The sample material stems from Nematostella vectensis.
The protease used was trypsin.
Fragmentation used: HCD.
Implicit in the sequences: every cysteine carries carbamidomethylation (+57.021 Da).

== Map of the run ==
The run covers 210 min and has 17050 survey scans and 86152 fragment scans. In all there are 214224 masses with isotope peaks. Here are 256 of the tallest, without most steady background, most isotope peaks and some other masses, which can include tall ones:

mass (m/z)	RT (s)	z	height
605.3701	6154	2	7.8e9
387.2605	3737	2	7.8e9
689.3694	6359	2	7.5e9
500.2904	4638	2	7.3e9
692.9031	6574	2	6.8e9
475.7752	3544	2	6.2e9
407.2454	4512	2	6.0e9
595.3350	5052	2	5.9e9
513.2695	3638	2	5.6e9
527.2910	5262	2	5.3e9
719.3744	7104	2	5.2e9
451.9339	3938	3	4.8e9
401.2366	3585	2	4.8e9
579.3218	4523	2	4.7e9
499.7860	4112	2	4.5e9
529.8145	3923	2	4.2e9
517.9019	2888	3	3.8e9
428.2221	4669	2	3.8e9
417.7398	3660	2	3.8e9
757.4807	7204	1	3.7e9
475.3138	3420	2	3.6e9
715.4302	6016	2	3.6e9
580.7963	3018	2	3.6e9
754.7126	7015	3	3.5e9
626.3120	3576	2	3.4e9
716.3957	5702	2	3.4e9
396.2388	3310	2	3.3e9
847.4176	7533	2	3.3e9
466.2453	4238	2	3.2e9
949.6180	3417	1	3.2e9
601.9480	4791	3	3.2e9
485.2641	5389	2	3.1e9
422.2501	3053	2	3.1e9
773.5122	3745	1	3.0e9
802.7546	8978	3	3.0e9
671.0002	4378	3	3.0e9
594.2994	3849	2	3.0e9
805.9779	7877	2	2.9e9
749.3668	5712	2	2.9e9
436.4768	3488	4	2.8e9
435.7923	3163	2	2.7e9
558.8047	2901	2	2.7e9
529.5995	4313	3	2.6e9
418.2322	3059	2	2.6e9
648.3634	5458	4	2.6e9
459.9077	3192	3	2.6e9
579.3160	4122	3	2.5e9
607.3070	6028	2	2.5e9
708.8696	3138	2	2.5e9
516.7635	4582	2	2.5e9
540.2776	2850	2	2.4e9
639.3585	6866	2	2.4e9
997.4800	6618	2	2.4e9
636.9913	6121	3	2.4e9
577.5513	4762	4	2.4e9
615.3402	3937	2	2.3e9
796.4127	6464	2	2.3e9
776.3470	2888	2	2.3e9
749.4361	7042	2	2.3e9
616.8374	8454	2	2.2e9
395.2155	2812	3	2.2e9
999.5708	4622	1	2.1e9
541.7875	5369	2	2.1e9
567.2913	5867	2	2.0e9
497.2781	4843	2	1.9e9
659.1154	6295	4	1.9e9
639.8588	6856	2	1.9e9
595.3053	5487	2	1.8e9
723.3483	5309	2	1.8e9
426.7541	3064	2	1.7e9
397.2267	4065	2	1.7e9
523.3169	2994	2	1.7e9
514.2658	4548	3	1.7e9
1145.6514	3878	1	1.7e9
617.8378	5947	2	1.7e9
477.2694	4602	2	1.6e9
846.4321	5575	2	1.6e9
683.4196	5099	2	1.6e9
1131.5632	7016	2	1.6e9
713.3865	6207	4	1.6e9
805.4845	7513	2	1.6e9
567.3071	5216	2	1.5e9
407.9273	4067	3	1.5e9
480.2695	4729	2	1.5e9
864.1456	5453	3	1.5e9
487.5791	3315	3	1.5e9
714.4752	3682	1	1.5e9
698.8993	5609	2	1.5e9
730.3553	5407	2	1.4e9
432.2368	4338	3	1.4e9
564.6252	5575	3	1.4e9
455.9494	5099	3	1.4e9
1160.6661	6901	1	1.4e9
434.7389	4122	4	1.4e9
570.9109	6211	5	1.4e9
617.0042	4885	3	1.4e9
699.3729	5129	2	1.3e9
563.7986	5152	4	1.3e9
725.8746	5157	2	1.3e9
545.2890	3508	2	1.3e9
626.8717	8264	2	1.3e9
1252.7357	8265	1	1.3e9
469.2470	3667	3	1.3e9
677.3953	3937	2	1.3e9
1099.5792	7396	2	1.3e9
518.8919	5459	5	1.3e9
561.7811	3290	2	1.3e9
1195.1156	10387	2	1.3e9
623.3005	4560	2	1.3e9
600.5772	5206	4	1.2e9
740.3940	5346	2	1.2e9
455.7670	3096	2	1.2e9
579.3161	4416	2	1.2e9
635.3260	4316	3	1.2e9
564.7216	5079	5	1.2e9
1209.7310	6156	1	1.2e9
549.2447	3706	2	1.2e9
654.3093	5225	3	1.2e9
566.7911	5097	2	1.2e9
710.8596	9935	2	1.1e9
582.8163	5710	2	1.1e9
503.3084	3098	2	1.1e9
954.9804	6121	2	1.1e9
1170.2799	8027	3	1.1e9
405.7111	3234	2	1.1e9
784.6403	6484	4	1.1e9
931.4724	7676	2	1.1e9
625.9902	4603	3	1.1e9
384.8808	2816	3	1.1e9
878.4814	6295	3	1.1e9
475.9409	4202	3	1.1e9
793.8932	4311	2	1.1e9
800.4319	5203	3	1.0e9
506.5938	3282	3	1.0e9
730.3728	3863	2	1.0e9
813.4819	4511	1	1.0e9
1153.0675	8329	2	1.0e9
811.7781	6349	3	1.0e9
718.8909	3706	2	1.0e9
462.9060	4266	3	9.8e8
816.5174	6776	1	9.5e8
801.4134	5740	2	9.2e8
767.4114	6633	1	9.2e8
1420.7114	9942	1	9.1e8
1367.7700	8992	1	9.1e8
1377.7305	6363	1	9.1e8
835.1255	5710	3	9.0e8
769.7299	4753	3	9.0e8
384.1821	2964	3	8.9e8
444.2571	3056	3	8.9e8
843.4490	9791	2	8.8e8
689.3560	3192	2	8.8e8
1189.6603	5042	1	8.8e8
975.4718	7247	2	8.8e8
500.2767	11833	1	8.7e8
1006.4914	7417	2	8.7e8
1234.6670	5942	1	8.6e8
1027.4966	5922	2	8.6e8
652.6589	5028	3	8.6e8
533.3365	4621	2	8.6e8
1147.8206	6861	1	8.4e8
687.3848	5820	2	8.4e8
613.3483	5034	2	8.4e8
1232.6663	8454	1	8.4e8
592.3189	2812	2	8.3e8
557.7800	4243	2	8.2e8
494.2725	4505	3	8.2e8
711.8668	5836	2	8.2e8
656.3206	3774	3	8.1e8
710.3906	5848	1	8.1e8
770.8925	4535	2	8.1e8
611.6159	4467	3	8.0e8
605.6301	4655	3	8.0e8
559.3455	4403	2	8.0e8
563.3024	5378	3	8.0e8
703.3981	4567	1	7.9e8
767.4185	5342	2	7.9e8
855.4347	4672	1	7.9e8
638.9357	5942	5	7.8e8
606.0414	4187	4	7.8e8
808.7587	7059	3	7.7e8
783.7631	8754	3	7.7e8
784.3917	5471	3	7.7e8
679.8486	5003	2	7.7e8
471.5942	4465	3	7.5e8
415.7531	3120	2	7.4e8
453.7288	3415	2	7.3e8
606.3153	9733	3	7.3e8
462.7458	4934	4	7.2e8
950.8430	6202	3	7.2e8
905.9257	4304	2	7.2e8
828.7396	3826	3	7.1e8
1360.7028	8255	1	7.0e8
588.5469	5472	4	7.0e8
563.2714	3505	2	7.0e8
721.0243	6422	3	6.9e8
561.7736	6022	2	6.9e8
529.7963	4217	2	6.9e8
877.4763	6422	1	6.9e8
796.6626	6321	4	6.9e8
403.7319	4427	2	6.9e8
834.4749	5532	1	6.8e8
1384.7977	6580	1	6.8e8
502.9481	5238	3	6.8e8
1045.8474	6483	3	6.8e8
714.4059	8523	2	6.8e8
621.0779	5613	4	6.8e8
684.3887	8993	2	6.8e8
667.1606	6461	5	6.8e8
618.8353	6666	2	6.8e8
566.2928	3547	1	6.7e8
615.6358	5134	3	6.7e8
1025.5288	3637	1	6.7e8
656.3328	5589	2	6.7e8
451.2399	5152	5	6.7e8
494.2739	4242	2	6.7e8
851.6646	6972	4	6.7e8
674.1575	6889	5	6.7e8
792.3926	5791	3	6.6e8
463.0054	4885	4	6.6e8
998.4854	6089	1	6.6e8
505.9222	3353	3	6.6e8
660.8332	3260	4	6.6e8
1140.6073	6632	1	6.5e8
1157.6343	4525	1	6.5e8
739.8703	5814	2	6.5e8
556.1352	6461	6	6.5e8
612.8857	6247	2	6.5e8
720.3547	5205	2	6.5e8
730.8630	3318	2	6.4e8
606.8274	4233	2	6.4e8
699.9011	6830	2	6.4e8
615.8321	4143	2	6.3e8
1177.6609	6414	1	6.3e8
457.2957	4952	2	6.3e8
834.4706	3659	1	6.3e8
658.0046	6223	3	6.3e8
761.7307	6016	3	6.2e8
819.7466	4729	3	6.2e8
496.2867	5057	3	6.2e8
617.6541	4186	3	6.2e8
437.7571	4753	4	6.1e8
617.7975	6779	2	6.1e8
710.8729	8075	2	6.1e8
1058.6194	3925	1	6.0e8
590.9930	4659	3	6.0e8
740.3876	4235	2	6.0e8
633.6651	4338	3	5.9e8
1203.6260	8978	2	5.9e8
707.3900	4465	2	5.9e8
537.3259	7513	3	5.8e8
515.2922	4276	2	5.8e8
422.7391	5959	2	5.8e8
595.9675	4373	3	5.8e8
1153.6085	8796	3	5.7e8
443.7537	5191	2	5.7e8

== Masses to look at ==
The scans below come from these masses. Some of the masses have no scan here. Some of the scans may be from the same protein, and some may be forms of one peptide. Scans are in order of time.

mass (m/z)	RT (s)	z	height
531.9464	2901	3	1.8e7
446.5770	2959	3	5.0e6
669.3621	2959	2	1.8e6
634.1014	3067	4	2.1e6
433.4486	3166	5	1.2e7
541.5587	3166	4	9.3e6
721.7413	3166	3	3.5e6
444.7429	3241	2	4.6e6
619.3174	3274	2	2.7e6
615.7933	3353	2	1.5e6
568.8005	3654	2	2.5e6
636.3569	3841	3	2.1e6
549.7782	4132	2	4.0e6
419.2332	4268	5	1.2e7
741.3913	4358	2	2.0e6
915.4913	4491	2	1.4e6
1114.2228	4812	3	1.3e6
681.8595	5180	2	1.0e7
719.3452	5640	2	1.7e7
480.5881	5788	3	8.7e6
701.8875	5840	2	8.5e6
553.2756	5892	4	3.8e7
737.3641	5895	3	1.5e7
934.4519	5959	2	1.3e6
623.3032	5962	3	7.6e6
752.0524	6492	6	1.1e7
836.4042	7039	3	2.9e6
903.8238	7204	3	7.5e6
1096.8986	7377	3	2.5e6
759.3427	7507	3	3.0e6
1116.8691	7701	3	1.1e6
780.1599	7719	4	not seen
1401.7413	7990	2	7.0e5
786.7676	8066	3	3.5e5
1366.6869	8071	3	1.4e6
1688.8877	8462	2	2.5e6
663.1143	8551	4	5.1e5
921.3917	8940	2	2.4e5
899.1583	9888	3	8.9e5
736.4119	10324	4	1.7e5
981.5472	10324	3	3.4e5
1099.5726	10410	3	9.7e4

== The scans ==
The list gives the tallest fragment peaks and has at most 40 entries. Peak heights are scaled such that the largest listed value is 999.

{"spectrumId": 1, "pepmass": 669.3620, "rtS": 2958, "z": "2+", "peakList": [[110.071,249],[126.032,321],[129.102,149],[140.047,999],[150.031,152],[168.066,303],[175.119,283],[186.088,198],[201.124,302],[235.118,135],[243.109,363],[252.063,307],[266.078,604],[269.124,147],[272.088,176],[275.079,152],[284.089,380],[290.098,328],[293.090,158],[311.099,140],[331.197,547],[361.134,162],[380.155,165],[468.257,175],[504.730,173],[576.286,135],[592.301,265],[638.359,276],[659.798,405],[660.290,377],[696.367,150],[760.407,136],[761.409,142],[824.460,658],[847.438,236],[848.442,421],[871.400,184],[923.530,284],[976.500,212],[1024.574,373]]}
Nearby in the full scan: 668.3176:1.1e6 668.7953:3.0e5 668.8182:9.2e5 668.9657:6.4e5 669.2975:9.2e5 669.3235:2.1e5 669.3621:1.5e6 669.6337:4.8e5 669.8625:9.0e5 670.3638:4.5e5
Explained peaks: [(331.197, "y3"), (468.257, "y4"), (638.359, "y6"), (824.460, "y8"), (923.530, "y9"), (1024.574, "y10"), (186.088, "b2"), (243.109, "b3"), (129.102, "y1-H2O"), (110.071, "immonium H")]
Peptide: ANGATVSVGIHPSK
Chance of being right: 99%
Probably co-isolated: SSDAQSALTYHR (2+, m/z 668.32): y1 175.119, b3 290.098, b4 361.134, y4 576.286, y6 760.407, y7 847.438

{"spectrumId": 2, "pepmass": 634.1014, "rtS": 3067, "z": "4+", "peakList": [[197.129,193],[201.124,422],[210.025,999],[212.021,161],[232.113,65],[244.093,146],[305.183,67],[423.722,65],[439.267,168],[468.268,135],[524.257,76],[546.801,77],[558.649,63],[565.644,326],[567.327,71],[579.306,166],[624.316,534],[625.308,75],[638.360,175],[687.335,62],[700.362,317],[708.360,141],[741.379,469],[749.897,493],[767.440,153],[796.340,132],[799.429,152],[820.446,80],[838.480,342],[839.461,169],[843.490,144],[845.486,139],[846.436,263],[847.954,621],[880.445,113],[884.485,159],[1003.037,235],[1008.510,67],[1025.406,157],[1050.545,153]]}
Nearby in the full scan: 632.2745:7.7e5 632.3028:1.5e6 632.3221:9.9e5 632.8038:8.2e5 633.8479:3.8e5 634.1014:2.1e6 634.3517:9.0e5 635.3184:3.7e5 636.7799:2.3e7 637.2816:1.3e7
Explained peaks: [(884.485, "y7"), (579.306, "y10²⁺"), (700.362, "y12²⁺"), (749.897, "y13²⁺"), (799.429, "y14²⁺"), (847.954, "y15²⁺"), (565.644, "y15³⁺"), (1003.037, "y19²⁺"), (201.124, "b2"), (767.440, "b8"), (838.480, "b9"), (468.268, "b10²⁺"), (741.379, "y13-NH3²⁺"), (197.129, "int(PV)")]
Peptide: SLAQKPAAAPVVNQSSVHLKTEEK with an M+1 precursor
Chance of being right: 90%

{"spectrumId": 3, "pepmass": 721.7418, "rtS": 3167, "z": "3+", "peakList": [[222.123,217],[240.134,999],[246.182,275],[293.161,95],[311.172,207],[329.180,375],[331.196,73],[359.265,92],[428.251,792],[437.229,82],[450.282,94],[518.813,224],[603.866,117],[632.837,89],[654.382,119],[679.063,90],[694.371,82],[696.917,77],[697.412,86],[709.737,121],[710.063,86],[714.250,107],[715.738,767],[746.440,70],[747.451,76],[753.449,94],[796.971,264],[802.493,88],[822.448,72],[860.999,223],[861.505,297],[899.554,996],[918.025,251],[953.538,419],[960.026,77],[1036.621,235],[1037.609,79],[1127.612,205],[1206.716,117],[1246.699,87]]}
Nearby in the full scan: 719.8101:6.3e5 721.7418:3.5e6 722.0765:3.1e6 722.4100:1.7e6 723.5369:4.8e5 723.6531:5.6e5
Explained peaks: [(246.182, "y2"), (359.265, "y3"), (802.493, "y7"), (899.554, "y8"), (450.282, "y8²⁺"), (1036.621, "y9"), (518.813, "y9²⁺"), (1206.716, "y11"), (603.866, "y11²⁺"), (696.917, "y13²⁺"), (746.440, "y14²⁺"), (796.971, "y15²⁺"), (860.999, "y17²⁺"), (918.025, "y18²⁺"), (953.538, "y19²⁺"), (329.180, "b3"), (1127.612, "b12"), (632.837, "b13²⁺"), (240.134, "b2-H2O"), (311.172, "b3-H2O"), (715.738, "precursor-H2O³⁺"), (654.382, "int(PSKVEI)"), (697.412, "y13²⁺ M+1"), (861.505, "y17²⁺ M+1")]
Peptide: EKANGATVSVGIHPSKVEIVK
Chance of being right: 99%

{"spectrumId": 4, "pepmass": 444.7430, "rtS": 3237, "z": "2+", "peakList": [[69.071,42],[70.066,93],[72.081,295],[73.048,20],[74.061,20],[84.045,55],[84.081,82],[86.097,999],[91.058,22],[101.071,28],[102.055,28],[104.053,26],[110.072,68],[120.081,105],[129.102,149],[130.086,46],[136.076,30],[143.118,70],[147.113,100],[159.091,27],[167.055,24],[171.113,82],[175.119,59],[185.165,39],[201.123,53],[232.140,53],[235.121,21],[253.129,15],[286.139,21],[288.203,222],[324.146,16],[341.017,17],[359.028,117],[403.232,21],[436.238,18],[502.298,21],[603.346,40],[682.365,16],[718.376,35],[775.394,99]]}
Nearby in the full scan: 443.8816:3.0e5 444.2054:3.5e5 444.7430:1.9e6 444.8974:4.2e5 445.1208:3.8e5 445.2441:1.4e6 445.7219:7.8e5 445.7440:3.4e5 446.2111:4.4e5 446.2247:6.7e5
Explained peaks: [(175.119, "y1"), (288.203, "y2"), (403.232, "y3"), (502.298, "y4"), (603.346, "y5"), (718.376, "y6"), (775.394, "y7"), (171.113, "b2"), (286.139, "b3"), (143.118, "a2"), (201.123, "int(TV)"), (72.081, "immonium V"), (74.061, "immonium T"), (86.097, "immonium L/I")]
Peptide: IGDTVDIR
Chance of being right: 99%

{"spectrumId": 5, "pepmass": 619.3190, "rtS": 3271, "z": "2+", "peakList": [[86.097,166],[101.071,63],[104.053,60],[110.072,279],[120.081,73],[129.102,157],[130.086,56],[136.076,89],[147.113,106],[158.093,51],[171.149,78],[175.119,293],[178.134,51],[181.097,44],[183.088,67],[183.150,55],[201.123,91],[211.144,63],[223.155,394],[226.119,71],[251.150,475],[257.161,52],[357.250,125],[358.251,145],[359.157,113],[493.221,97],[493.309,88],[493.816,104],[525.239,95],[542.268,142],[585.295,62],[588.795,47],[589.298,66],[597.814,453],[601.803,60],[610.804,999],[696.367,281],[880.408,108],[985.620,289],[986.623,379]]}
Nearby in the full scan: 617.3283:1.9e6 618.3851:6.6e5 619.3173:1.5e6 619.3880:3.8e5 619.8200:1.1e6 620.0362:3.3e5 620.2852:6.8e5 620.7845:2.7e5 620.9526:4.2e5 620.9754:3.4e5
Explained peaks: [(175.119, "y1"), (696.367, "y6"), (542.268, "b4"), (158.093, "y1-NH3"), (257.161, "y2-NH3"), (525.239, "b4-NH3"), (610.804, "precursor-NH3²⁺"), (86.097, "immonium L/I"), (136.076, "immonium Y")]
Peptide: (+43.01)-RLNDYGTTVR
Chance of being right: 35%

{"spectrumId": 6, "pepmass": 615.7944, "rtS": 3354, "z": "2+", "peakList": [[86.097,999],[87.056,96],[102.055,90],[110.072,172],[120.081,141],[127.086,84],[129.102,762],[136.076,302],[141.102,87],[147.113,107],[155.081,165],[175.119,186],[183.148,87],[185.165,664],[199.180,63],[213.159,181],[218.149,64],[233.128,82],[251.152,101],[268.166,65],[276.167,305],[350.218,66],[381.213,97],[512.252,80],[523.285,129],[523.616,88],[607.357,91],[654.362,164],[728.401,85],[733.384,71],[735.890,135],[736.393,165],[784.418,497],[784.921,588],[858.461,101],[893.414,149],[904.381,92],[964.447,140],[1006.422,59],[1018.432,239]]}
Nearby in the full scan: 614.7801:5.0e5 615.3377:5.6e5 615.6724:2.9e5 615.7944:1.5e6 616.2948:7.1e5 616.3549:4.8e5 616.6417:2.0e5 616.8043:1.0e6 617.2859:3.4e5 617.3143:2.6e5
Explained peaks: [(147.113, "y1"), (218.149, "y2"), (381.213, "y3"), (512.252, "y4"), (904.381, "y7"), (1018.432, "y8"), (213.159, "b2"), (129.102, "y1-H2O"), (185.165, "a2"), (86.097, "immonium L/I"), (87.056, "immonium N"), (136.076, "immonium Y")]
Peptide: IVNDNYMYAK
Chance of being right: 99%

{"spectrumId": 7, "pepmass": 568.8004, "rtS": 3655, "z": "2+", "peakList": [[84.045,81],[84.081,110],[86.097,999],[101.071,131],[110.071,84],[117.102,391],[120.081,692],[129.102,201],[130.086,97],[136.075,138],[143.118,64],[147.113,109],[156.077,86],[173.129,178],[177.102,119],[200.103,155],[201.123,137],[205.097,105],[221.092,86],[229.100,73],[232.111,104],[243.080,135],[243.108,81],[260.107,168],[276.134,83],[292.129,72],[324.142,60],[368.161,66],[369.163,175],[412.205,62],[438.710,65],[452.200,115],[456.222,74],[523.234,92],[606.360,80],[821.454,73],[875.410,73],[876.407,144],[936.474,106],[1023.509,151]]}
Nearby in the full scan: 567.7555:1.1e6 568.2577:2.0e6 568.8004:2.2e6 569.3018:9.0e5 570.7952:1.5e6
Explained peaks: [(147.113, "y1"), (606.360, "y5"), (821.454, "y7"), (936.474, "y8"), (1023.509, "y9"), (201.123, "b2"), (129.102, "y1-H2O"), (130.086, "y1-NH3"), (173.129, "a2"), (200.103, "int(AQ)"), (276.134, "int(QF)"), (84.045, "immonium Q-NH3"), (84.081, "immonium K-NH3"), (86.097, "immonium L/I"), (101.071, "immonium Q"), (120.081, "immonium F")]
Peptide: ISDSQFAQIK
Chance of being right: 99%

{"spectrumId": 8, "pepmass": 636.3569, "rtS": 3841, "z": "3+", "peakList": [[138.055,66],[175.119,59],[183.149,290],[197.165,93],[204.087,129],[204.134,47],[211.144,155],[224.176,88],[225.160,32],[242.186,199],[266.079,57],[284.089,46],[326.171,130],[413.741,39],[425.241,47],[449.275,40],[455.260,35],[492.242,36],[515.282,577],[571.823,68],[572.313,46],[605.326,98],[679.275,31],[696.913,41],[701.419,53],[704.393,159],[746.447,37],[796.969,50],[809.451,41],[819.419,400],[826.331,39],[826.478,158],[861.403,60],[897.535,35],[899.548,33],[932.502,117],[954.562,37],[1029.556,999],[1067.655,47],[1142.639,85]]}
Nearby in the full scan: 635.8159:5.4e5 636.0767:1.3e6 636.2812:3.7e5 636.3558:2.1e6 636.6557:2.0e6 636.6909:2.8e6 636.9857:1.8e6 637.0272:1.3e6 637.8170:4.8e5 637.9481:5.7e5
Relative to scan 3, this peptide measures about 256.15 Da lighter. The peaks in common include that scan's y8, y13²⁺, y14²⁺ and y15²⁺.
Explained peaks: [(899.548, "y8"), (696.913, "y13²⁺"), (746.447, "y14²⁺"), (796.969, "y15²⁺")]
Peptide: AN(+0.98)GATVSVGIHPSKVEIVK
Chance of being right: 55%

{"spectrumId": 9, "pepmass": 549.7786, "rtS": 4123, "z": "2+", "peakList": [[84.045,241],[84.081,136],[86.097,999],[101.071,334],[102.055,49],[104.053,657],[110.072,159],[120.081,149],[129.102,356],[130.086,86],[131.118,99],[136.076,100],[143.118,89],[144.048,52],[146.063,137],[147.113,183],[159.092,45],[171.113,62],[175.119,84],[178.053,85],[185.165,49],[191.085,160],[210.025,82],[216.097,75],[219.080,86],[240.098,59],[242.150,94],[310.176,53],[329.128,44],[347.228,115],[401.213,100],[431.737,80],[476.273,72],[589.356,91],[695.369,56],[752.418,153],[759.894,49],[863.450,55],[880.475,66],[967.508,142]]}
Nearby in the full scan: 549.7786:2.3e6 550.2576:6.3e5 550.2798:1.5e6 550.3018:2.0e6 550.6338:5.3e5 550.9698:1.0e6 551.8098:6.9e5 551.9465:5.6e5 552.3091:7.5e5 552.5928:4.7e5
Explained peaks: [(147.113, "y1"), (347.228, "y3"), (476.273, "y4"), (589.356, "y5"), (752.418, "y6"), (880.475, "y7"), (967.508, "y8"), (219.080, "b2"), (129.102, "y1-H2O"), (130.086, "y1-NH3"), (863.450, "y7-NH3"), (431.737, "y7-H2O²⁺"), (329.128, "b3-H2O"), (191.085, "a2"), (216.097, "int(SQ)"), (84.045, "immonium E-H2O"), (84.081, "immonium K-NH3"), (86.097, "immonium L/I"), (101.071, "immonium Q"), (102.055, "immonium E"), (104.053, "immonium M"), (136.076, "immonium Y")]
Peptide: MSQYLESLK
Chance of being right: 99%

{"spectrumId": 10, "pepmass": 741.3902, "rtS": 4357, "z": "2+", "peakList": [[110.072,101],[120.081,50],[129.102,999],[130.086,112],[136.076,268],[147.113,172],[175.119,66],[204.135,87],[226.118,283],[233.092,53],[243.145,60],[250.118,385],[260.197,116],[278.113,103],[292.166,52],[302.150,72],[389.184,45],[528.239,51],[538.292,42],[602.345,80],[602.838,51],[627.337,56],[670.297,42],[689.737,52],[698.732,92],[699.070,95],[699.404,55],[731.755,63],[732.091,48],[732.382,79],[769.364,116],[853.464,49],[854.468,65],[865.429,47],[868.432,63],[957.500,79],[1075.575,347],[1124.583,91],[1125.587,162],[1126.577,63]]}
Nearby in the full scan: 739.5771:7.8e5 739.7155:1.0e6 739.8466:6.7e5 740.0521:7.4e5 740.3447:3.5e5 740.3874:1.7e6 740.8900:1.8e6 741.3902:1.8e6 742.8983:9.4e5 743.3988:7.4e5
Explained peaks: [(147.113, "y1"), (204.135, "y2"), (129.102, "y1-H2O"), (130.086, "y1-NH3"), (732.382, "precursor-H2O²⁺"), (110.072, "immonium H")]
Peptide: SPVICVLGHVDTGK
Chance of being right: 60%
Next best: NYKPLDFQGTLGK with an M+1 precursor, 15%

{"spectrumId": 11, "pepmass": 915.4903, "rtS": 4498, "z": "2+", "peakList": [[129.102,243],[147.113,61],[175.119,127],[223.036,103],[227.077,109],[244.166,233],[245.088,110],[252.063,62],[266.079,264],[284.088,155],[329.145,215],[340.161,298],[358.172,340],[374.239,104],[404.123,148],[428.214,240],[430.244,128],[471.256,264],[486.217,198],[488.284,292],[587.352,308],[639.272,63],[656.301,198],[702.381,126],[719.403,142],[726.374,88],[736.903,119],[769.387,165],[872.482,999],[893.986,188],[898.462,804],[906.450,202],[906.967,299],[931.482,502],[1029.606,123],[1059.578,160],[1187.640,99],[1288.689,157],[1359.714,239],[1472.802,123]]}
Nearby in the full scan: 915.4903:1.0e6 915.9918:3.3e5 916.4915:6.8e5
Explained peaks: [(175.119, "y1"), (719.403, "y7"), (931.482, "y9"), (1059.578, "y10"), (1187.640, "y11"), (1288.689, "y12"), (1359.714, "y13"), (1472.802, "y14"), (736.903, "y14²⁺"), (245.088, "b3"), (358.172, "b4"), (471.256, "b5"), (702.381, "y7-NH3"), (227.077, "b3-H2O"), (340.161, "b4-H2O"), (906.967, "precursor-NH3²⁺")]
Peptide: (+43.01)-GGSIIATQKPDITTAASR
Chance of being right: 80%

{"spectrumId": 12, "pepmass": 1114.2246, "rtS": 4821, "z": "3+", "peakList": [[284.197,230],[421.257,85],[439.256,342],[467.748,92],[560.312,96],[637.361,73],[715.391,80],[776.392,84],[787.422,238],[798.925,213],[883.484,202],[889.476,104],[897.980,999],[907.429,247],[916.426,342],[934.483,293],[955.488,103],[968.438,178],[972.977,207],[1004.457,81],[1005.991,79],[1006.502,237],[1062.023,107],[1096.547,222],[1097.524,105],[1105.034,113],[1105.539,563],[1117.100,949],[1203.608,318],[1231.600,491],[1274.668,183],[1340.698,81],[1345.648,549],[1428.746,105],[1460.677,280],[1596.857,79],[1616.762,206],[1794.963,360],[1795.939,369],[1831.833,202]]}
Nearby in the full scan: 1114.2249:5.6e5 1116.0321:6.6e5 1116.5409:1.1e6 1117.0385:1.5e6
Explained peaks: [(1203.608, "y12"), (1428.746, "y14"), (1596.857, "y16"), (798.925, "y16²⁺"), (897.980, "y18²⁺"), (955.488, "y19²⁺"), (1117.100, "y22²⁺"), (1274.668, "y25²⁺"), (439.256, "int(PIID)")]
Peptide: SDISSGNMDTVPIIDPTPAPKPSYPSRPAGSGK with an M+1 precursor
Chance of being right: 60%

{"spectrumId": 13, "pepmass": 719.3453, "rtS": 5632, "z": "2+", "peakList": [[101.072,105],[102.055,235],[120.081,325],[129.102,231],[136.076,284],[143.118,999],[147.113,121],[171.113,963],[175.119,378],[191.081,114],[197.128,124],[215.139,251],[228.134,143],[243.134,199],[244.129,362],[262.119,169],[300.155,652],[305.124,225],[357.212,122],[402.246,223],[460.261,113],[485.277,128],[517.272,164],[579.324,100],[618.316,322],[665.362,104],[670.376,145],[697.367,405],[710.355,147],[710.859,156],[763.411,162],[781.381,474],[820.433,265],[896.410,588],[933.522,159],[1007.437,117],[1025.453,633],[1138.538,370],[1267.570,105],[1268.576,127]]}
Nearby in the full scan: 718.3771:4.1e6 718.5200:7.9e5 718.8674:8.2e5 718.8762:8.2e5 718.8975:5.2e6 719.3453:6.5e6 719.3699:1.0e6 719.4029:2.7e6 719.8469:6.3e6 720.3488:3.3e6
Explained peaks: [(175.119, "y1"), (402.246, "y3"), (517.272, "y4"), (618.316, "y5"), (781.381, "y6"), (896.410, "y7"), (1025.453, "y8"), (1138.538, "y9"), (1267.570, "y10"), (171.113, "b2"), (300.155, "b3"), (1007.437, "y8-H2O"), (143.118, "a2"), (215.139, "int(LE-CO)"), (228.134, "int(NL)"), (243.134, "int(LE)"), (102.055, "immonium E"), (136.076, "immonium Y"), (1268.576, "y10 M+1")]
Peptide: GLELEDYTDNLR
Chance of being right: 99%

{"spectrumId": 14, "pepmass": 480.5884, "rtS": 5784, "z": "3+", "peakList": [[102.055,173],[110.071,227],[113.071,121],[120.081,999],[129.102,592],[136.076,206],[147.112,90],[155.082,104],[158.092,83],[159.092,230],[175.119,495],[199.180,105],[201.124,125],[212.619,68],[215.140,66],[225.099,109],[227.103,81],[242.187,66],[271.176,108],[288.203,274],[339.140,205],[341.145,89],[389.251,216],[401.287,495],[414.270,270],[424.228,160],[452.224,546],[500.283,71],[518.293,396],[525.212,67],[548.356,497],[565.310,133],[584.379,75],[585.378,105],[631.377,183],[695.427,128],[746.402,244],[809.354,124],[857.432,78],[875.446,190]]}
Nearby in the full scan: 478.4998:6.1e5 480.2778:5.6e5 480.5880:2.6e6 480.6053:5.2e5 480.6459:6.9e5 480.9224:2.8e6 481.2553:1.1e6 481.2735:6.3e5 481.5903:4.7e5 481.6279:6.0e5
Explained peaks: [(175.119, "y1"), (288.203, "y2"), (389.251, "y3"), (518.293, "y4"), (631.377, "y5"), (746.402, "y6"), (875.446, "y7"), (225.099, "b2"), (339.140, "b3"), (452.224, "b4"), (565.310, "b5"), (158.092, "y1-NH3"), (271.176, "y2-NH3"), (500.283, "y4-H2O"), (857.432, "y7-H2O"), (424.228, "a4"), (215.140, "int(TL)"), (102.055, "immonium E"), (110.071, "immonium H")]
Peptide: HSNILEDLETLR
Chance of being right: 99%

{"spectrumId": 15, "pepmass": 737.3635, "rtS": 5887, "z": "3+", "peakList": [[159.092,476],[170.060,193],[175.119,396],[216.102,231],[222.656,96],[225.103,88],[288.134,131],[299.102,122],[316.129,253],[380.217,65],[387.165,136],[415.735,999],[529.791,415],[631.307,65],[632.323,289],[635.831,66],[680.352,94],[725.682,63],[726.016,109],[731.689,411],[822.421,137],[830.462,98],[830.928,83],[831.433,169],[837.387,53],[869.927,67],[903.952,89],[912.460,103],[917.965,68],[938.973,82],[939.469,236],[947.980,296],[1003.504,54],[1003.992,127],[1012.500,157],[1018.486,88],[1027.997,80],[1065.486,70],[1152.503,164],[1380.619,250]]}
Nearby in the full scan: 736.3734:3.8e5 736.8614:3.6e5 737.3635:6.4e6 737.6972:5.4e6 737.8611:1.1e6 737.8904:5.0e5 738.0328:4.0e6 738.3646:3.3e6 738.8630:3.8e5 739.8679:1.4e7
Explained peaks: [(175.119, "y1"), (222.656, "y3²⁺"), (380.217, "y5²⁺"), (830.462, "y6"), (415.735, "y6²⁺"), (529.791, "y8²⁺"), (635.831, "y10²⁺"), (830.928, "y13²⁺"), (912.460, "y14²⁺"), (947.980, "y15²⁺"), (632.323, "y15³⁺"), (1012.500, "y16²⁺"), (316.129, "b2"), (387.165, "b3"), (1152.503, "b9"), (1380.619, "b11"), (1018.486, "b16²⁺"), (822.421, "y13-NH3²⁺"), (903.952, "y14-NH3²⁺"), (938.973, "y15-H2O²⁺"), (939.469, "y15-NH3²⁺"), (1003.504, "y16-H2O²⁺"), (1003.992, "y16-NH3²⁺"), (288.134, "a2"), (731.689, "precursor-NH3³⁺"), (159.092, "immonium W")]
Peptide: WEAYFSRPDIDAWELRR
Chance of being right: 99%

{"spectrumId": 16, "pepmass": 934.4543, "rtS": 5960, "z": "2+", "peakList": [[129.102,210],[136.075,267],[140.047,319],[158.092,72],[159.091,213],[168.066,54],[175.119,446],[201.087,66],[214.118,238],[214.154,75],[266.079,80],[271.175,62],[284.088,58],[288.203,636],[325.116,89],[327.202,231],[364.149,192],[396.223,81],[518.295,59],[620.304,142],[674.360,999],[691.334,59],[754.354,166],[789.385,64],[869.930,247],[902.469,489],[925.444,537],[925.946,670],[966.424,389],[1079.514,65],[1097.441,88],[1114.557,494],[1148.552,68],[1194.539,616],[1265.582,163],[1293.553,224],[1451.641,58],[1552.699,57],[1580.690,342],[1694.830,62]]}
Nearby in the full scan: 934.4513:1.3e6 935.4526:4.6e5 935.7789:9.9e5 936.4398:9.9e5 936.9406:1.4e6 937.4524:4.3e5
Explained peaks: [(175.119, "y1"), (288.203, "y2"), (674.360, "y5"), (789.385, "y6"), (902.469, "y7"), (1114.557, "y9"), (869.930, "y14²⁺"), (201.087, "b2"), (364.149, "b3"), (754.354, "b6"), (966.424, "b8"), (1079.514, "b9"), (1194.539, "b10"), (1265.582, "b11"), (1451.641, "b12"), (1580.690, "b13"), (158.092, "y1-NH3"), (271.175, "y2-NH3"), (1552.699, "a13"), (925.444, "precursor-H2O²⁺"), (925.946, "precursor-NH3²⁺"), (136.075, "immonium Y"), (159.091, "immonium W")]
Peptide: EAYFSRPDIDAWELR
Chance of being right: 99%

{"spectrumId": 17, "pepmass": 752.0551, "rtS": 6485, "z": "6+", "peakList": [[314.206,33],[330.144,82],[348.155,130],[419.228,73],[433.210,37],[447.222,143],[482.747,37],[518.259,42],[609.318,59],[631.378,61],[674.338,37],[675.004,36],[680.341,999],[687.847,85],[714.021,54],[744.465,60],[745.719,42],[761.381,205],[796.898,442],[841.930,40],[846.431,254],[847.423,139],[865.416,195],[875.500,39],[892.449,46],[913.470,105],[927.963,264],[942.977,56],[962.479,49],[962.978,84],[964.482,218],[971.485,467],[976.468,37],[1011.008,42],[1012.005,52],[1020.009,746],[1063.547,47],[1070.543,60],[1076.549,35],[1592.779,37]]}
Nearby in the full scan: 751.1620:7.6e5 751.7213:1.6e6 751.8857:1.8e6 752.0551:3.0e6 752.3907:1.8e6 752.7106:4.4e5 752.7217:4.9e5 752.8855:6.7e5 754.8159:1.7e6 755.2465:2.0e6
Explained peaks: no assignments
Peptide: not identified

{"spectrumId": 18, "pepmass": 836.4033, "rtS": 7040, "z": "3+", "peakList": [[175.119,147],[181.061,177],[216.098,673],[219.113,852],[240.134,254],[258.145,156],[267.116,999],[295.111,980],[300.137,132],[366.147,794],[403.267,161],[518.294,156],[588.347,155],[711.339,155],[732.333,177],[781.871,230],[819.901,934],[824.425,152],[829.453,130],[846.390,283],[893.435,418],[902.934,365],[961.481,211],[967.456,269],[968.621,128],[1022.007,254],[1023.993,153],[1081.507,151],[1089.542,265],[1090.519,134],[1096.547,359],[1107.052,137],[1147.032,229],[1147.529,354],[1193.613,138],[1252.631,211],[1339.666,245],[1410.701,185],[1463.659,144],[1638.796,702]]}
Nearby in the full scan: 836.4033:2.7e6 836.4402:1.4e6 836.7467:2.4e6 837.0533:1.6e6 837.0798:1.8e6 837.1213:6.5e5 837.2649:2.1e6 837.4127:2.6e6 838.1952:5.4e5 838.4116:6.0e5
Explained peaks: [(403.267, "y3"), (518.294, "y4"), (1096.547, "y9"), (1252.631, "y11"), (1339.666, "y12"), (1410.701, "y13"), (1638.796, "y15"), (819.901, "y15²⁺"), (893.435, "y16²⁺"), (1022.007, "y19²⁺"), (1107.052, "y21²⁺"), (295.111, "b2"), (366.147, "b3"), (267.116, "a2"), (216.098, "int(ASG)"), (240.134, "int(GSL-H2O)"), (258.145, "int(GSL)"), (300.137, "int(PMA)")]
Peptide: YMAVGSLFPMASGVACYAIDQKK
Chance of being right: 90%

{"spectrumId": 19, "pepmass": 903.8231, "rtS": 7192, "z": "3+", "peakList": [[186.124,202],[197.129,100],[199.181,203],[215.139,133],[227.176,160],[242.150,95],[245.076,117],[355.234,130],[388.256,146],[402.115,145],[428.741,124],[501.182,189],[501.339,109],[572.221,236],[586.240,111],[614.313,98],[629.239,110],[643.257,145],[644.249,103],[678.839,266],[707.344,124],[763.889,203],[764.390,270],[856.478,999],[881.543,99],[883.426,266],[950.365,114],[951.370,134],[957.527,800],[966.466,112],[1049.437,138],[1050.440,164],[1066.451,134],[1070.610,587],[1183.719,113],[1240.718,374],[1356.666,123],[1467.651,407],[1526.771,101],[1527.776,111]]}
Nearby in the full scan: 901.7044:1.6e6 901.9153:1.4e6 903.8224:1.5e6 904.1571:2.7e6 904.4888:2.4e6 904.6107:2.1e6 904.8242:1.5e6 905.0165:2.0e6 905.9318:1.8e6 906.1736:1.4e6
Explained peaks: [(388.256, "y4"), (501.339, "y5"), (856.478, "y8"), (428.741, "y8²⁺"), (957.527, "y9"), (1070.610, "y10"), (1240.718, "y12"), (227.176, "b2"), (355.234, "b3"), (614.313, "b10²⁺"), (1356.666, "b11"), (678.839, "b11²⁺"), (1526.771, "b13"), (763.889, "b13²⁺"), (199.181, "a2"), (197.129, "int(PV)"), (215.139, "int(LT)"), (242.150, "int(LQ)"), (764.390, "b13²⁺ M+1"), (1527.776, "b13 M+1")]
Peptide: ILQQCKPVMEELGILTPEELGLAK
Chance of being right: 90%

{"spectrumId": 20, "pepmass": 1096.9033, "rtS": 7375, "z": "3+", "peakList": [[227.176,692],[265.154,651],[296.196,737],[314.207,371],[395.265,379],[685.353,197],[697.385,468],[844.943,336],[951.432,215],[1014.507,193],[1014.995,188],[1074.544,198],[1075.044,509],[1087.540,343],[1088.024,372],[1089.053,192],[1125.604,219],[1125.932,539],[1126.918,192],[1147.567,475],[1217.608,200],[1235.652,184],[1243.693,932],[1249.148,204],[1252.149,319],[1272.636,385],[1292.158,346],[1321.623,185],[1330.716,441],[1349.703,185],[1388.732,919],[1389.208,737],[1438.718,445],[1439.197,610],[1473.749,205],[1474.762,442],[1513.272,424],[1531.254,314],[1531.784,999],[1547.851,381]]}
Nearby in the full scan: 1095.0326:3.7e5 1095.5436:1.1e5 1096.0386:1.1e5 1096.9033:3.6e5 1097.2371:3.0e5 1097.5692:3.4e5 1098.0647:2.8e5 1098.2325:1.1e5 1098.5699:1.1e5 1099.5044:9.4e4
Explained peaks: [(265.154, "y2"), (685.353, "y5"), (1147.567, "y9"), (1531.254, "y27²⁺"), (227.176, "b2"), (314.207, "b3"), (296.196, "b3-H2O"), (395.265, "b4-H2O"), (1235.652, "b23-H2O²⁺")]
Peptide: IISVSQVQGGEPVKFSQEVQFTVDKYEFV with an M+1 precursor
Chance of being right: 55%

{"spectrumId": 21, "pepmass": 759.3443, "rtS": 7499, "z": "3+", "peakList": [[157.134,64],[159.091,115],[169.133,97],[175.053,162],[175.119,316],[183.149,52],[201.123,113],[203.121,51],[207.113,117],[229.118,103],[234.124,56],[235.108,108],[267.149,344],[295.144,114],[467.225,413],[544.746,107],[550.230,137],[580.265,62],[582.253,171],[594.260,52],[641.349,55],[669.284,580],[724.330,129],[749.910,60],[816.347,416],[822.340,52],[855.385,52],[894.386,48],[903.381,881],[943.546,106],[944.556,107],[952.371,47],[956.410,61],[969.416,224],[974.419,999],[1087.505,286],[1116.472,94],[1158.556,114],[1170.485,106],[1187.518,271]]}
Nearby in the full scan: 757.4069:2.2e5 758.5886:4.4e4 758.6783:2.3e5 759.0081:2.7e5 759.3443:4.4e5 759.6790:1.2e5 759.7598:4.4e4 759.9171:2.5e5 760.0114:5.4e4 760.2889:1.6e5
Explained peaks: no assignments
Peptide: not identified

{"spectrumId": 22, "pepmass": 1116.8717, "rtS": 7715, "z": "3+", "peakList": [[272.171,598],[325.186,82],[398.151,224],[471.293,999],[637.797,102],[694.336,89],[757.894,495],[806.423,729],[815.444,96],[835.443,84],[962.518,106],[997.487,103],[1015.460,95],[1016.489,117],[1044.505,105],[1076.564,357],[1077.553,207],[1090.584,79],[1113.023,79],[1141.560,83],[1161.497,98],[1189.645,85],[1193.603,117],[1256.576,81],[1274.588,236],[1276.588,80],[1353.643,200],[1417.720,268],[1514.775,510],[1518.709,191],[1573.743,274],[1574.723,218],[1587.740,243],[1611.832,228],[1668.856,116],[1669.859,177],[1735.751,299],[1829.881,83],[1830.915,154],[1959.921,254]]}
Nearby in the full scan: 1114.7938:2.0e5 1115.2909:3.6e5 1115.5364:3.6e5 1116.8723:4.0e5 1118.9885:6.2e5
Explained peaks: [(471.293, "y4"), (815.444, "y7"), (962.518, "y8"), (1076.564, "y9"), (1189.645, "y10"), (1417.720, "y12"), (1514.775, "y13"), (757.894, "y13²⁺"), (1611.832, "y14"), (806.423, "y14²⁺"), (1668.856, "y15"), (1959.921, "y17"), (398.151, "b3"), (1161.497, "b11"), (1274.588, "b12"), (637.797, "b12²⁺"), (694.336, "b13²⁺"), (1518.709, "b14"), (1735.751, "b16"), (1256.576, "b12-H2O"), (325.186, "int(IPN)"), (1669.859, "y15 M+1")]
Peptide: EHMPPAGPDTQILMCGPPPMINFACIPNLK with an M+2 precursor
Chance of being right: 90%

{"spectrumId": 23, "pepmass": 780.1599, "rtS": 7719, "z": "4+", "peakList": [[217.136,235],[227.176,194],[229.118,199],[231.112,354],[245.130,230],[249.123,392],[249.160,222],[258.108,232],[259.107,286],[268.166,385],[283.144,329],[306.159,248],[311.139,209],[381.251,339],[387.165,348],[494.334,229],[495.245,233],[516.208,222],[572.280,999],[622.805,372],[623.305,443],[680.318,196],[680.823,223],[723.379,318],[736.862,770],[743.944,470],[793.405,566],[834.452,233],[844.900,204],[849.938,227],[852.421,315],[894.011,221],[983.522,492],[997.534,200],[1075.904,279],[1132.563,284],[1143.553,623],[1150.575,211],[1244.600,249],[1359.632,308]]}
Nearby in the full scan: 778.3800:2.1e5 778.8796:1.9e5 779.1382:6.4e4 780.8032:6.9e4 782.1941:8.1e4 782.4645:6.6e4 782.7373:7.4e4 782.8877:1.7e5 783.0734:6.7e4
Explained peaks: [(723.379, "y6"), (852.421, "y7"), (495.245, "y8²⁺"), (1143.553, "y10"), (572.280, "y10²⁺"), (1244.600, "y11"), (622.805, "y11²⁺"), (1359.632, "y12"), (680.318, "y12²⁺"), (736.862, "y13²⁺"), (793.405, "y14²⁺"), (849.938, "y15²⁺"), (983.522, "y18²⁺"), (1150.575, "b9"), (259.107, "b2-H2O"), (387.165, "b3-H2O"), (516.208, "b4-H2O"), (1132.563, "b9-H2O"), (249.123, "a2"), (227.176, "int(LL)"), (229.118, "int(DI)"), (258.108, "int(QE)"), (268.166, "int(IPG)"), (381.251, "int(IPGL)"), (494.334, "int(PGLLI)"), (623.305, "y11²⁺ M+1"), (680.823, "y12²⁺ M+1")]
Peptide: EFQEFDIKIPGLLIIDTPGHESFSNLR with an M+2 precursor
Chance of being right: 90%

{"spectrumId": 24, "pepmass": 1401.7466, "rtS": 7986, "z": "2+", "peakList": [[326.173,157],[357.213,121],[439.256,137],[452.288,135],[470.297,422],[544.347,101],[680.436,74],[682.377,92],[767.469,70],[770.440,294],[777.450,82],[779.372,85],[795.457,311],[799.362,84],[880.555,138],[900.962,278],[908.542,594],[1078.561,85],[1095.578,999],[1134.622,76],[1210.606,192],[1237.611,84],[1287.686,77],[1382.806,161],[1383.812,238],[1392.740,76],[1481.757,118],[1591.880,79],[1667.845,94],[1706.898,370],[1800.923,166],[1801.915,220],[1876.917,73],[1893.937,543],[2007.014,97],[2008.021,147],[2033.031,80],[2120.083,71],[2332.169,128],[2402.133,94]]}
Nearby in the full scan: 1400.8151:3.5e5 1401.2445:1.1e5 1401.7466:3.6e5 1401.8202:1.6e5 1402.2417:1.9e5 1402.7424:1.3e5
Explained peaks: [(544.347, "y5"), (770.440, "y7"), (1095.578, "y10"), (1210.606, "y11"), (1481.757, "y14"), (1667.845, "y15"), (1893.937, "y17"), (2007.014, "y18"), (2120.083, "y19"), (2332.169, "y21"), (357.213, "b3"), (470.297, "b4"), (682.377, "b6"), (795.457, "b7"), (908.542, "b8"), (1591.880, "b14"), (1706.898, "b15"), (1078.561, "y10-NH3"), (1876.917, "y17-NH3"), (452.288, "b4-H2O"), (777.450, "b7-H2O"), (767.469, "a7"), (880.555, "a8"), (1392.740, "precursor-NH3²⁺"), (326.173, "int(LPD)"), (439.256, "int(LPDI)"), (2008.021, "y18 M+1")]
Peptide: LDKLPDILPEWSAIDPNNPENLLGK with an M+1 precursor
Chance of being right: 90%

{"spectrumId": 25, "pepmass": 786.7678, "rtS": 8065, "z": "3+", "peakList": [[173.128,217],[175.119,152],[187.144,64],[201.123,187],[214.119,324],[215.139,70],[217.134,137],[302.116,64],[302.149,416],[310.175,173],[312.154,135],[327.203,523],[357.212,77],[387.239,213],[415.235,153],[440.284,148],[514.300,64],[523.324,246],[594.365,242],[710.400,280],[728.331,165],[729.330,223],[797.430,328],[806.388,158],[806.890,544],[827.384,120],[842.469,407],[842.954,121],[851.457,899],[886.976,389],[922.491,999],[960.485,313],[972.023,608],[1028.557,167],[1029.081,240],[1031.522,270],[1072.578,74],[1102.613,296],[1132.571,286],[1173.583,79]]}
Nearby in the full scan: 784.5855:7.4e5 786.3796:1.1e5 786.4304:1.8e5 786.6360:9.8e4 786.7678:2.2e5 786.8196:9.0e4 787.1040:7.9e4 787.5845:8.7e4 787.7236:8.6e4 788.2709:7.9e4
Explained peaks: [(175.119, "y1"), (851.457, "y14²⁺"), (886.976, "y15²⁺"), (922.491, "y16²⁺"), (972.023, "y17²⁺"), (1028.557, "y18²⁺"), (302.149, "b3"), (415.235, "b4"), (514.300, "b5"), (1173.583, "y9-NH3"), (842.954, "y14-NH3²⁺"), (387.239, "a4")]
Peptide: GPFLVAAPLSTLPNWVSEFRR with an M+1 precursor
Chance of being right: 90%

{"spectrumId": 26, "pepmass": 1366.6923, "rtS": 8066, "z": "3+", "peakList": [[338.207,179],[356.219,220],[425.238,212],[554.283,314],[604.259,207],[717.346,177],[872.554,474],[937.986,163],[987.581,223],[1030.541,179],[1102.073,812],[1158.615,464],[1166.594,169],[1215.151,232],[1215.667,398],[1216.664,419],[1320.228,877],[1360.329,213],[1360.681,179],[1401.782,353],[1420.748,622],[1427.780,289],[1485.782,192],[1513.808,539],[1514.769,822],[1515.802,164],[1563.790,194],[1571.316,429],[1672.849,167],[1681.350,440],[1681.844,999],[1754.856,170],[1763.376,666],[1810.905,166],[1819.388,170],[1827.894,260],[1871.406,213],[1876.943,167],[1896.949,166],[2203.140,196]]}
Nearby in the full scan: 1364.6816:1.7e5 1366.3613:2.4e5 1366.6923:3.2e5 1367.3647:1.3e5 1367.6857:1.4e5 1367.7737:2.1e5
Explained peaks: [(872.554, "y8"), (987.581, "y9"), (1216.664, "y11"), (1401.782, "y13"), (937.986, "y17²⁺"), (2203.140, "y21"), (1102.073, "y21²⁺"), (1158.615, "y22²⁺"), (1215.151, "y23²⁺"), (1320.228, "y25²⁺"), (1427.780, "y27²⁺"), (1513.808, "y29²⁺"), (1571.316, "y30²⁺"), (1681.350, "y32²⁺"), (356.219, "b3"), (1672.849, "y32-NH3²⁺"), (338.207, "b3-H2O"), (425.238, "b4-H2O"), (554.283, "b5-H2O"), (717.346, "b6-H2O"), (1360.329, "precursor-NH3³⁺"), (1681.844, "y32²⁺ M+1")]
Peptide: ELLSEYGYDGDNTPIIIGSALCALEGKNDDLGINSIKK with an M+2 precursor
Chance of being right: 75%
Next best: ELLSEYGYDGDN(+0.98)TPIIIGSALCALEGKNDDLGINSIKK with an M+1 precursor, 15%

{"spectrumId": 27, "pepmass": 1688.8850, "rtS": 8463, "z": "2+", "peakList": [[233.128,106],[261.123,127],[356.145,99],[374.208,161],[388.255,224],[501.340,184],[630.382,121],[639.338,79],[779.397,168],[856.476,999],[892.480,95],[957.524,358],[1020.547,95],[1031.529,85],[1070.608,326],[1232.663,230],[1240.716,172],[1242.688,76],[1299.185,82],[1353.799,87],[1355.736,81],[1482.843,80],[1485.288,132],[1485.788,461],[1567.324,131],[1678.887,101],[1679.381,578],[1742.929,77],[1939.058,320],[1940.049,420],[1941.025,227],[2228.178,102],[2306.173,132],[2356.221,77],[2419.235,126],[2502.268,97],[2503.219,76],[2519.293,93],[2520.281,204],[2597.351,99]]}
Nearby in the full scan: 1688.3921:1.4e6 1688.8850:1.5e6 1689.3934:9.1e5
Explained peaks: [(388.255, "y4"), (501.340, "y5"), (630.382, "y6"), (856.476, "y8"), (957.524, "y9"), (1070.608, "y10"), (1240.716, "y12"), (1353.799, "y13"), (1482.843, "y14"), (1742.929, "y16"), (1939.058, "y18"), (2356.221, "y21"), (2597.351, "y23"), (1299.185, "y23²⁺"), (1355.736, "y24²⁺"), (1485.788, "y26²⁺"), (1567.324, "y27²⁺"), (779.397, "b6"), (892.480, "b7"), (1020.547, "b8"), (2306.173, "b19"), (2419.235, "b20"), (2520.281, "b21"), (2502.268, "b21-H2O"), (2503.219, "b21-NH3"), (1679.381, "precursor-H2O²⁺"), (233.128, "int(YP-CO)"), (261.123, "int(YP)"), (356.145, "int(PEE)"), (374.208, "int(IYP)"), (639.338, "int(PEELGL)"), (1940.049, "y18 M+1")]
Peptide: EIYPYILQQ(+0.98)CKPVMEELGILTPEELGLAK with an M+1 precursor
Chance of being right: 85%

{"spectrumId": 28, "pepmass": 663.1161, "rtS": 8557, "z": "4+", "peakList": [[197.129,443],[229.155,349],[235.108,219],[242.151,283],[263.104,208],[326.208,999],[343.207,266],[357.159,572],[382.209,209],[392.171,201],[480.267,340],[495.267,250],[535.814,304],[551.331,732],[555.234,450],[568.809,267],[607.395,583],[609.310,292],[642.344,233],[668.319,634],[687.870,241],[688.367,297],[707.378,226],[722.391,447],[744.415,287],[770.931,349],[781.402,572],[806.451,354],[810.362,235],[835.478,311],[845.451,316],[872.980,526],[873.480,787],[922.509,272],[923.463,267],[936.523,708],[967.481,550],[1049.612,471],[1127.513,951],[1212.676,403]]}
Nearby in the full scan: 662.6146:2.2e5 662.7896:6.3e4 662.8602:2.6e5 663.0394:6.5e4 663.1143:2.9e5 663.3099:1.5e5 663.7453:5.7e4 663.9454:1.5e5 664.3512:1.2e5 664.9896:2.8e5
Explained peaks: [(343.207, "y3"), (480.267, "y4"), (609.310, "y5"), (722.391, "y6"), (835.478, "y7"), (936.523, "y8"), (1049.612, "y9"), (1212.676, "y10"), (770.931, "y14²⁺"), (806.451, "y15²⁺"), (923.463, "b9"), (242.151, "int(LAG)")]
Peptide: FTQAAFSGILAGSALYITLIEHPAR with an M+2 precursor
Chance of being right: 90%

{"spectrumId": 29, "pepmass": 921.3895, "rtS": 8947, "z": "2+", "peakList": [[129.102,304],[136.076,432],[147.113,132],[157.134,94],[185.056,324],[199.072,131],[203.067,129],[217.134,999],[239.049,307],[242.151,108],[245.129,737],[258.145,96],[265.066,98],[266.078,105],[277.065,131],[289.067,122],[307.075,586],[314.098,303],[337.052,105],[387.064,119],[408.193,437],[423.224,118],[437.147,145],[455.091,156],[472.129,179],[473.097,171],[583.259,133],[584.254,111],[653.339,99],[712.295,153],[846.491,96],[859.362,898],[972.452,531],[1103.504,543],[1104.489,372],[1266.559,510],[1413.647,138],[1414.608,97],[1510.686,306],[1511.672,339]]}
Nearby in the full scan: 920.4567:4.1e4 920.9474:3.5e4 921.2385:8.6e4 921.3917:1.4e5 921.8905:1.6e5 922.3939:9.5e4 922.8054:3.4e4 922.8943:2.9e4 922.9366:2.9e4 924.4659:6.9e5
Explained peaks: [(147.113, "y1"), (423.224, "y3"), (583.259, "y4"), (712.295, "y5"), (859.362, "y6"), (972.452, "y7"), (1103.504, "y8"), (1266.559, "y9"), (1413.647, "y10"), (1510.686, "y11"), (203.067, "b2"), (129.102, "y1-H2O"), (258.145, "y2-H2O"), (185.056, "b2-H2O"), (314.098, "b3-H2O"), (217.134, "int(PF-CO)"), (245.129, "int(PF)"), (408.193, "int(PFY)"), (437.147, "int(FEC)"), (136.076, "immonium Y")]
Peptide: DSEPFYMIFECFEK
Chance of being right: 99%

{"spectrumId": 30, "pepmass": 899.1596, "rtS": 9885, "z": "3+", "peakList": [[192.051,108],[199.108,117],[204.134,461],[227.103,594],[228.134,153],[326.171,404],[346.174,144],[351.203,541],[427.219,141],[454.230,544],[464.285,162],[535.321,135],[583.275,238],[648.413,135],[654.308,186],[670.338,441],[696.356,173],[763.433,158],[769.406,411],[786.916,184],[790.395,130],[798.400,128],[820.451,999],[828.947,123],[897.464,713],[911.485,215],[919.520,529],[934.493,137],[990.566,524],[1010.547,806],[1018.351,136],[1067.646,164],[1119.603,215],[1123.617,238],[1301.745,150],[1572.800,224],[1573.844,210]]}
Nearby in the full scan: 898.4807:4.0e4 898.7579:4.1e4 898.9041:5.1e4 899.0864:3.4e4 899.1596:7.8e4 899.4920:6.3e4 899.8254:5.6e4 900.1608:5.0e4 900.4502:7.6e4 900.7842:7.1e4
Explained peaks: [(204.134, "y2"), (351.203, "y3"), (464.285, "y4"), (535.321, "y5"), (648.413, "y6"), (763.433, "y7"), (820.451, "y8"), (919.520, "y9"), (990.566, "y10"), (1119.603, "y11"), (1572.800, "y15"), (786.916, "y15²⁺"), (670.338, "b6"), (769.406, "b7"), (897.464, "b9"), (1010.547, "b10"), (1123.617, "b11"), (199.108, "int(PE-CO)"), (227.103, "int(PE)"), (228.134, "int(VQ)"), (326.171, "int(PEV)"), (454.230, "int(PEVQ)"), (654.308, "int(PEVQEA)")]
Peptide: VIAQEEVGALLPEVQEAVGDLALFGK
Chance of being right: 99%

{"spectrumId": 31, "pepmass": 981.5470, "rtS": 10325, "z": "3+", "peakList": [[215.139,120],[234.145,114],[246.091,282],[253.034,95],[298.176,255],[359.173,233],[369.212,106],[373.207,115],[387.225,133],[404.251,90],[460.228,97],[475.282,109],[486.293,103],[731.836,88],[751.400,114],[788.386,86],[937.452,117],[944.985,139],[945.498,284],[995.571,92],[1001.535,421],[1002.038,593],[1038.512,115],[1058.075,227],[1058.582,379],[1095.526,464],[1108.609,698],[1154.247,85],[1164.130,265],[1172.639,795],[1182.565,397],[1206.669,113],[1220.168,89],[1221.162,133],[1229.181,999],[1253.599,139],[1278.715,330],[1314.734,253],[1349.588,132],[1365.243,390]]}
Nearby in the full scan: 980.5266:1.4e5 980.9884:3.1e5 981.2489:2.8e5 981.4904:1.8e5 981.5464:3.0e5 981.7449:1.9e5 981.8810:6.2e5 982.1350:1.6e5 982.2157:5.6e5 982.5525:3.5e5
Explained peaks: [(1001.535, "y18²⁺"), (1058.075, "y19²⁺"), (1108.609, "y20²⁺"), (1172.639, "y21²⁺"), (1229.181, "y22²⁺"), (1278.715, "y23²⁺"), (215.139, "b2"), (387.225, "b4"), (486.293, "b5"), (1164.130, "y21-NH3²⁺"), (1220.168, "y22-H2O²⁺"), (298.176, "b3-H2O"), (369.212, "b4-H2O"), (373.207, "int(TTAV)"), (1002.038, "y18²⁺ M+1"), (1058.582, "y19²⁺ M+1")]
Peptide: ITTAVLQTLINILSFGNSLSEAVERPR
Chance of being right: 90%

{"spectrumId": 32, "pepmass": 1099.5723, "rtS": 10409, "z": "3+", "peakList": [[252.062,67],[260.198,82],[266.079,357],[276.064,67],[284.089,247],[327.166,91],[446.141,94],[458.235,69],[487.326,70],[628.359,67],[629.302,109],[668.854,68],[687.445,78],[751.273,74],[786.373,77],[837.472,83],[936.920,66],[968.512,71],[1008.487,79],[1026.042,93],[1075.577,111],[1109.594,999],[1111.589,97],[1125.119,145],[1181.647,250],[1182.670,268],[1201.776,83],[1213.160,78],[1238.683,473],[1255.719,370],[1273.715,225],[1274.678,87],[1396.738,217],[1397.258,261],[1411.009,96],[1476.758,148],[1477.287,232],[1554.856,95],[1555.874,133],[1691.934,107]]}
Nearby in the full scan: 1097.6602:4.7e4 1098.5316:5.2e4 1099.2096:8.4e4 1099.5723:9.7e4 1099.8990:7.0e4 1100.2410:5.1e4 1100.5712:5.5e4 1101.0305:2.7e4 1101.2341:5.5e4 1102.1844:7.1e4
Explained peaks: [(260.198, "y2"), (487.326, "y4"), (687.445, "y6"), (1255.719, "y11"), (628.359, "y11²⁺"), (1554.856, "y14"), (1691.934, "y15"), (1026.042, "y18²⁺"), (1075.577, "y19²⁺"), (1125.119, "y20²⁺"), (1181.647, "y21²⁺"), (1273.715, "y23²⁺"), (1396.738, "y25²⁺"), (1476.758, "y26²⁺"), (751.273, "b7"), (1238.683, "y11-NH3"), (837.472, "y15-H2O²⁺"), (327.166, "b4-H2O"), (276.064, "int(CD)")]
Peptide: GSSLCDMAILVVDIMHGLEPQTIESINLLK
Chance of being right: 90%

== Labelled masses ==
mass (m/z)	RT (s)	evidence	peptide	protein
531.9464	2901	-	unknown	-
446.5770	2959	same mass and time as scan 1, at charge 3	ANGATVSVGIHPSK	KOW domain-containing protein (A7RGT2)
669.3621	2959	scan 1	ANGATVSVGIHPSK	KOW domain-containing protein (A7RGT2)
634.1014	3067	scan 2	SLAQKPAAAPVVNQSSVHLKTEEK with an M+1 precursor	Coatomer subunit delta (A7SRJ1)
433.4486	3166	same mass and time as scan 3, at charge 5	EKANGATVSVGIHPSKVEIVK	KOW domain-containing protein (A7RGT2)
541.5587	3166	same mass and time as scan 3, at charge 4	EKANGATVSVGIHPSKVEIVK	KOW domain-containing protein (A7RGT2)
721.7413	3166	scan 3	EKANGATVSVGIHPSKVEIVK	KOW domain-containing protein (A7RGT2)
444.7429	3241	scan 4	IGDTVDIR	NADH-cytochrome b5 reductase (A7S8X8)
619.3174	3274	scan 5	(+43.01)-RLNDYGTTVR (only a guess)	Cytochrome c oxidase subunit 5A, mitochondrial (A7SX99), if the peptide is right
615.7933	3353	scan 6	IVNDNYMYAK	Nucleolar protein 56 (A7SGM6)
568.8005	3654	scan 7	ISDSQFAQIK	Coatomer subunit delta (A7SRJ1)
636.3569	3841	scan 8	AN(+0.98)GATVSVGIHPSKVEIVK (uncertain)	KOW domain-containing protein (A7RGT2), if the peptide is right
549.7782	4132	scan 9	MSQYLESLK	NADH-cytochrome b5 reductase (A7S8X8)
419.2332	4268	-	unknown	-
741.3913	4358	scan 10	SPVICVLGHVDTGK (uncertain)	Tr-type G domain-containing protein (A7SBA1), if the peptide is right
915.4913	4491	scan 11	(+43.01)-GGSIIATQKPDITTAASR (uncertain)	P-type domain-containing protein (A7S392), if the peptide is right
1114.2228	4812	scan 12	SDISSGNMDTVPIIDPTPAPKPSYPSRPAGSGK with an M+1 precursor (uncertain)	Coatomer subunit delta (A7SRJ1), if the peptide is right
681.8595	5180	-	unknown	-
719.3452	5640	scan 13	GLELEDYTDNLR	SGNH hydrolase-type esterase domain-containing protein (A7RQB2)
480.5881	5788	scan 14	HSNILEDLETLR	Coatomer subunit delta (A7SRJ1)
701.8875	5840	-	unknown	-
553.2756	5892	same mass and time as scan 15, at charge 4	WEAYFSRPDIDAWELRR	Cytochrome c oxidase subunit 5A, mitochondrial (A7SX99)
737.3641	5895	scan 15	WEAYFSRPDIDAWELRR	Cytochrome c oxidase subunit 5A, mitochondrial (A7SX99)
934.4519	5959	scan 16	EAYFSRPDIDAWELR	Cytochrome c oxidase subunit 5A, mitochondrial (A7SX99)
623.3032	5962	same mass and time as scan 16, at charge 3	EAYFSRPDIDAWELR	Cytochrome c oxidase subunit 5A, mitochondrial (A7SX99)
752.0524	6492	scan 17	unknown	-
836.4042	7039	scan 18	YMAVGSLFPMASGVACYAIDQKK	DUF1772 domain-containing protein (A7TCD1)
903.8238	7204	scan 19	ILQQCKPVMEELGILTPEELGLAK	Cytochrome c oxidase subunit 5A, mitochondrial (A7SX99)
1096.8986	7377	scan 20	IISVSQVQGGEPVKFSQEVQFTVDKYEFV with an M+1 precursor (uncertain)	Coatomer subunit delta (A7SRJ1), if the peptide is right
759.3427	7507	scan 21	unknown	-
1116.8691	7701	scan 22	EHMPPAGPDTQILMCGPPPMINFACIPNLK with an M+2 precursor	NADH-cytochrome b5 reductase (A7S8X8)
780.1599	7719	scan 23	EFQEFDIKIPGLLIIDTPGHESFSNLR with an M+2 precursor	Tr-type G domain-containing protein (A7SBA1)
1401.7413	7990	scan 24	LDKLPDILPEWSAIDPNNPENLLGK with an M+1 precursor	SGNH hydrolase-type esterase domain-containing protein (A7RQB2)
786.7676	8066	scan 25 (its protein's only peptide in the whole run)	GPFLVAAPLSTLPNWVSEFRR with an M+1 precursor	Proliferation-associated SNF2-like protein (A7RPD7) (rests on one peptide)
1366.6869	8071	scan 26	ELLSEYGYDGDNTPIIIGSALCALEGKNDDLGINSIKK with an M+2 precursor (uncertain)	Elongation factor Tu (A7S8T2)
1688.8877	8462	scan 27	EIYPYILQQ(+0.98)CKPVMEELGILTPEELGLAK with an M+1 precursor	Cytochrome c oxidase subunit 5A, mitochondrial (A7SX99)
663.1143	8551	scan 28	FTQAAFSGILAGSALYITLIEHPAR with an M+2 precursor	DUF1772 domain-containing protein (A7TCD1)
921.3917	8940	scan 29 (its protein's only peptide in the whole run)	DSEPFYMIFECFEK	Tyrosine-protein kinase receptor (A7S4Y9) (rests on one peptide)
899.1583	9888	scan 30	VIAQEEVGALLPEVQEAVGDLALFGK	Nucleolar protein 56 (A7SGM6)
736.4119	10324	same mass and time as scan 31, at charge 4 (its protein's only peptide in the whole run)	ITTAVLQTLINILSFGNSLSEAVERPR	Gamma-glutamyltransferase (A7RJD1) (rests on one peptide)
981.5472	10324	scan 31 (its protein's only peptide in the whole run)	ITTAVLQTLINILSFGNSLSEAVERPR	Gamma-glutamyltransferase (A7RJD1) (rests on one peptide)
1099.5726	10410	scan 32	GSSLCDMAILVVDIMHGLEPQTIESINLLK	Tr-type G domain-containing protein (A7SBA1)

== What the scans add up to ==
- Scans 1 and 3: 2 peptides of KOW domain-containing protein (NEMVEDRAFT_v1g236320, A7RGT2). These scans cover residues 88-108 of its 144 residues. Scan 8 may belong here too.
- Scans 2, 7 and 14: 3 peptides of Coatomer subunit delta (NEMVEDRAFT_v1g192736, A7SRJ1). These scans cover residues 76-87, 263-286 and 310-319 of its 516 residues. Scans 12 and 20 may belong here too.
- Scans 4, 9 and 22: 3 peptides of NADH-cytochrome b5 reductase (NEMVEDRAFT_v1g167869, A7S8X8). These scans cover residues 128-144 and 261-290 of its 303 residues.
- Scans 6 and 30: 2 peptides of Nucleolar protein 56 (NEMVEDRAFT_v1g170437, A7SGM6). These scans cover residues 18-43 and 204-213 of its 538 residues.
- Scans 13 and 24: 2 peptides of SGNH hydrolase-type esterase domain-containing protein (NEMVEDRAFT_v1g89791, A7RQB2). These scans cover residues 77-88 and 198-222 of its 226 residues.
- Scans 15, 16, 19 and 27: 4 peptides of Cytochrome c oxidase subunit 5A, mitochondrial (NEMVEDRAFT_v1g175253, A7SX99). These scans cover residues 17-33 and 82-110 of its 110 residues. Scan 5 may belong here too.
- Scans 18 and 28: 2 peptides of DUF1772 domain-containing protein (NEMVEDRAFT_v1g225191, A7TCD1). These scans cover residues 12-36 and 59-81 of its 160 residues.
- Scans 23 and 32: 2 peptides of Tr-type G domain-containing protein (NEMVEDRAFT_v1g26323, A7SBA1). These scans cover residues 74-100 and 103-132 of its 144 residues. Scan 10 may belong here too.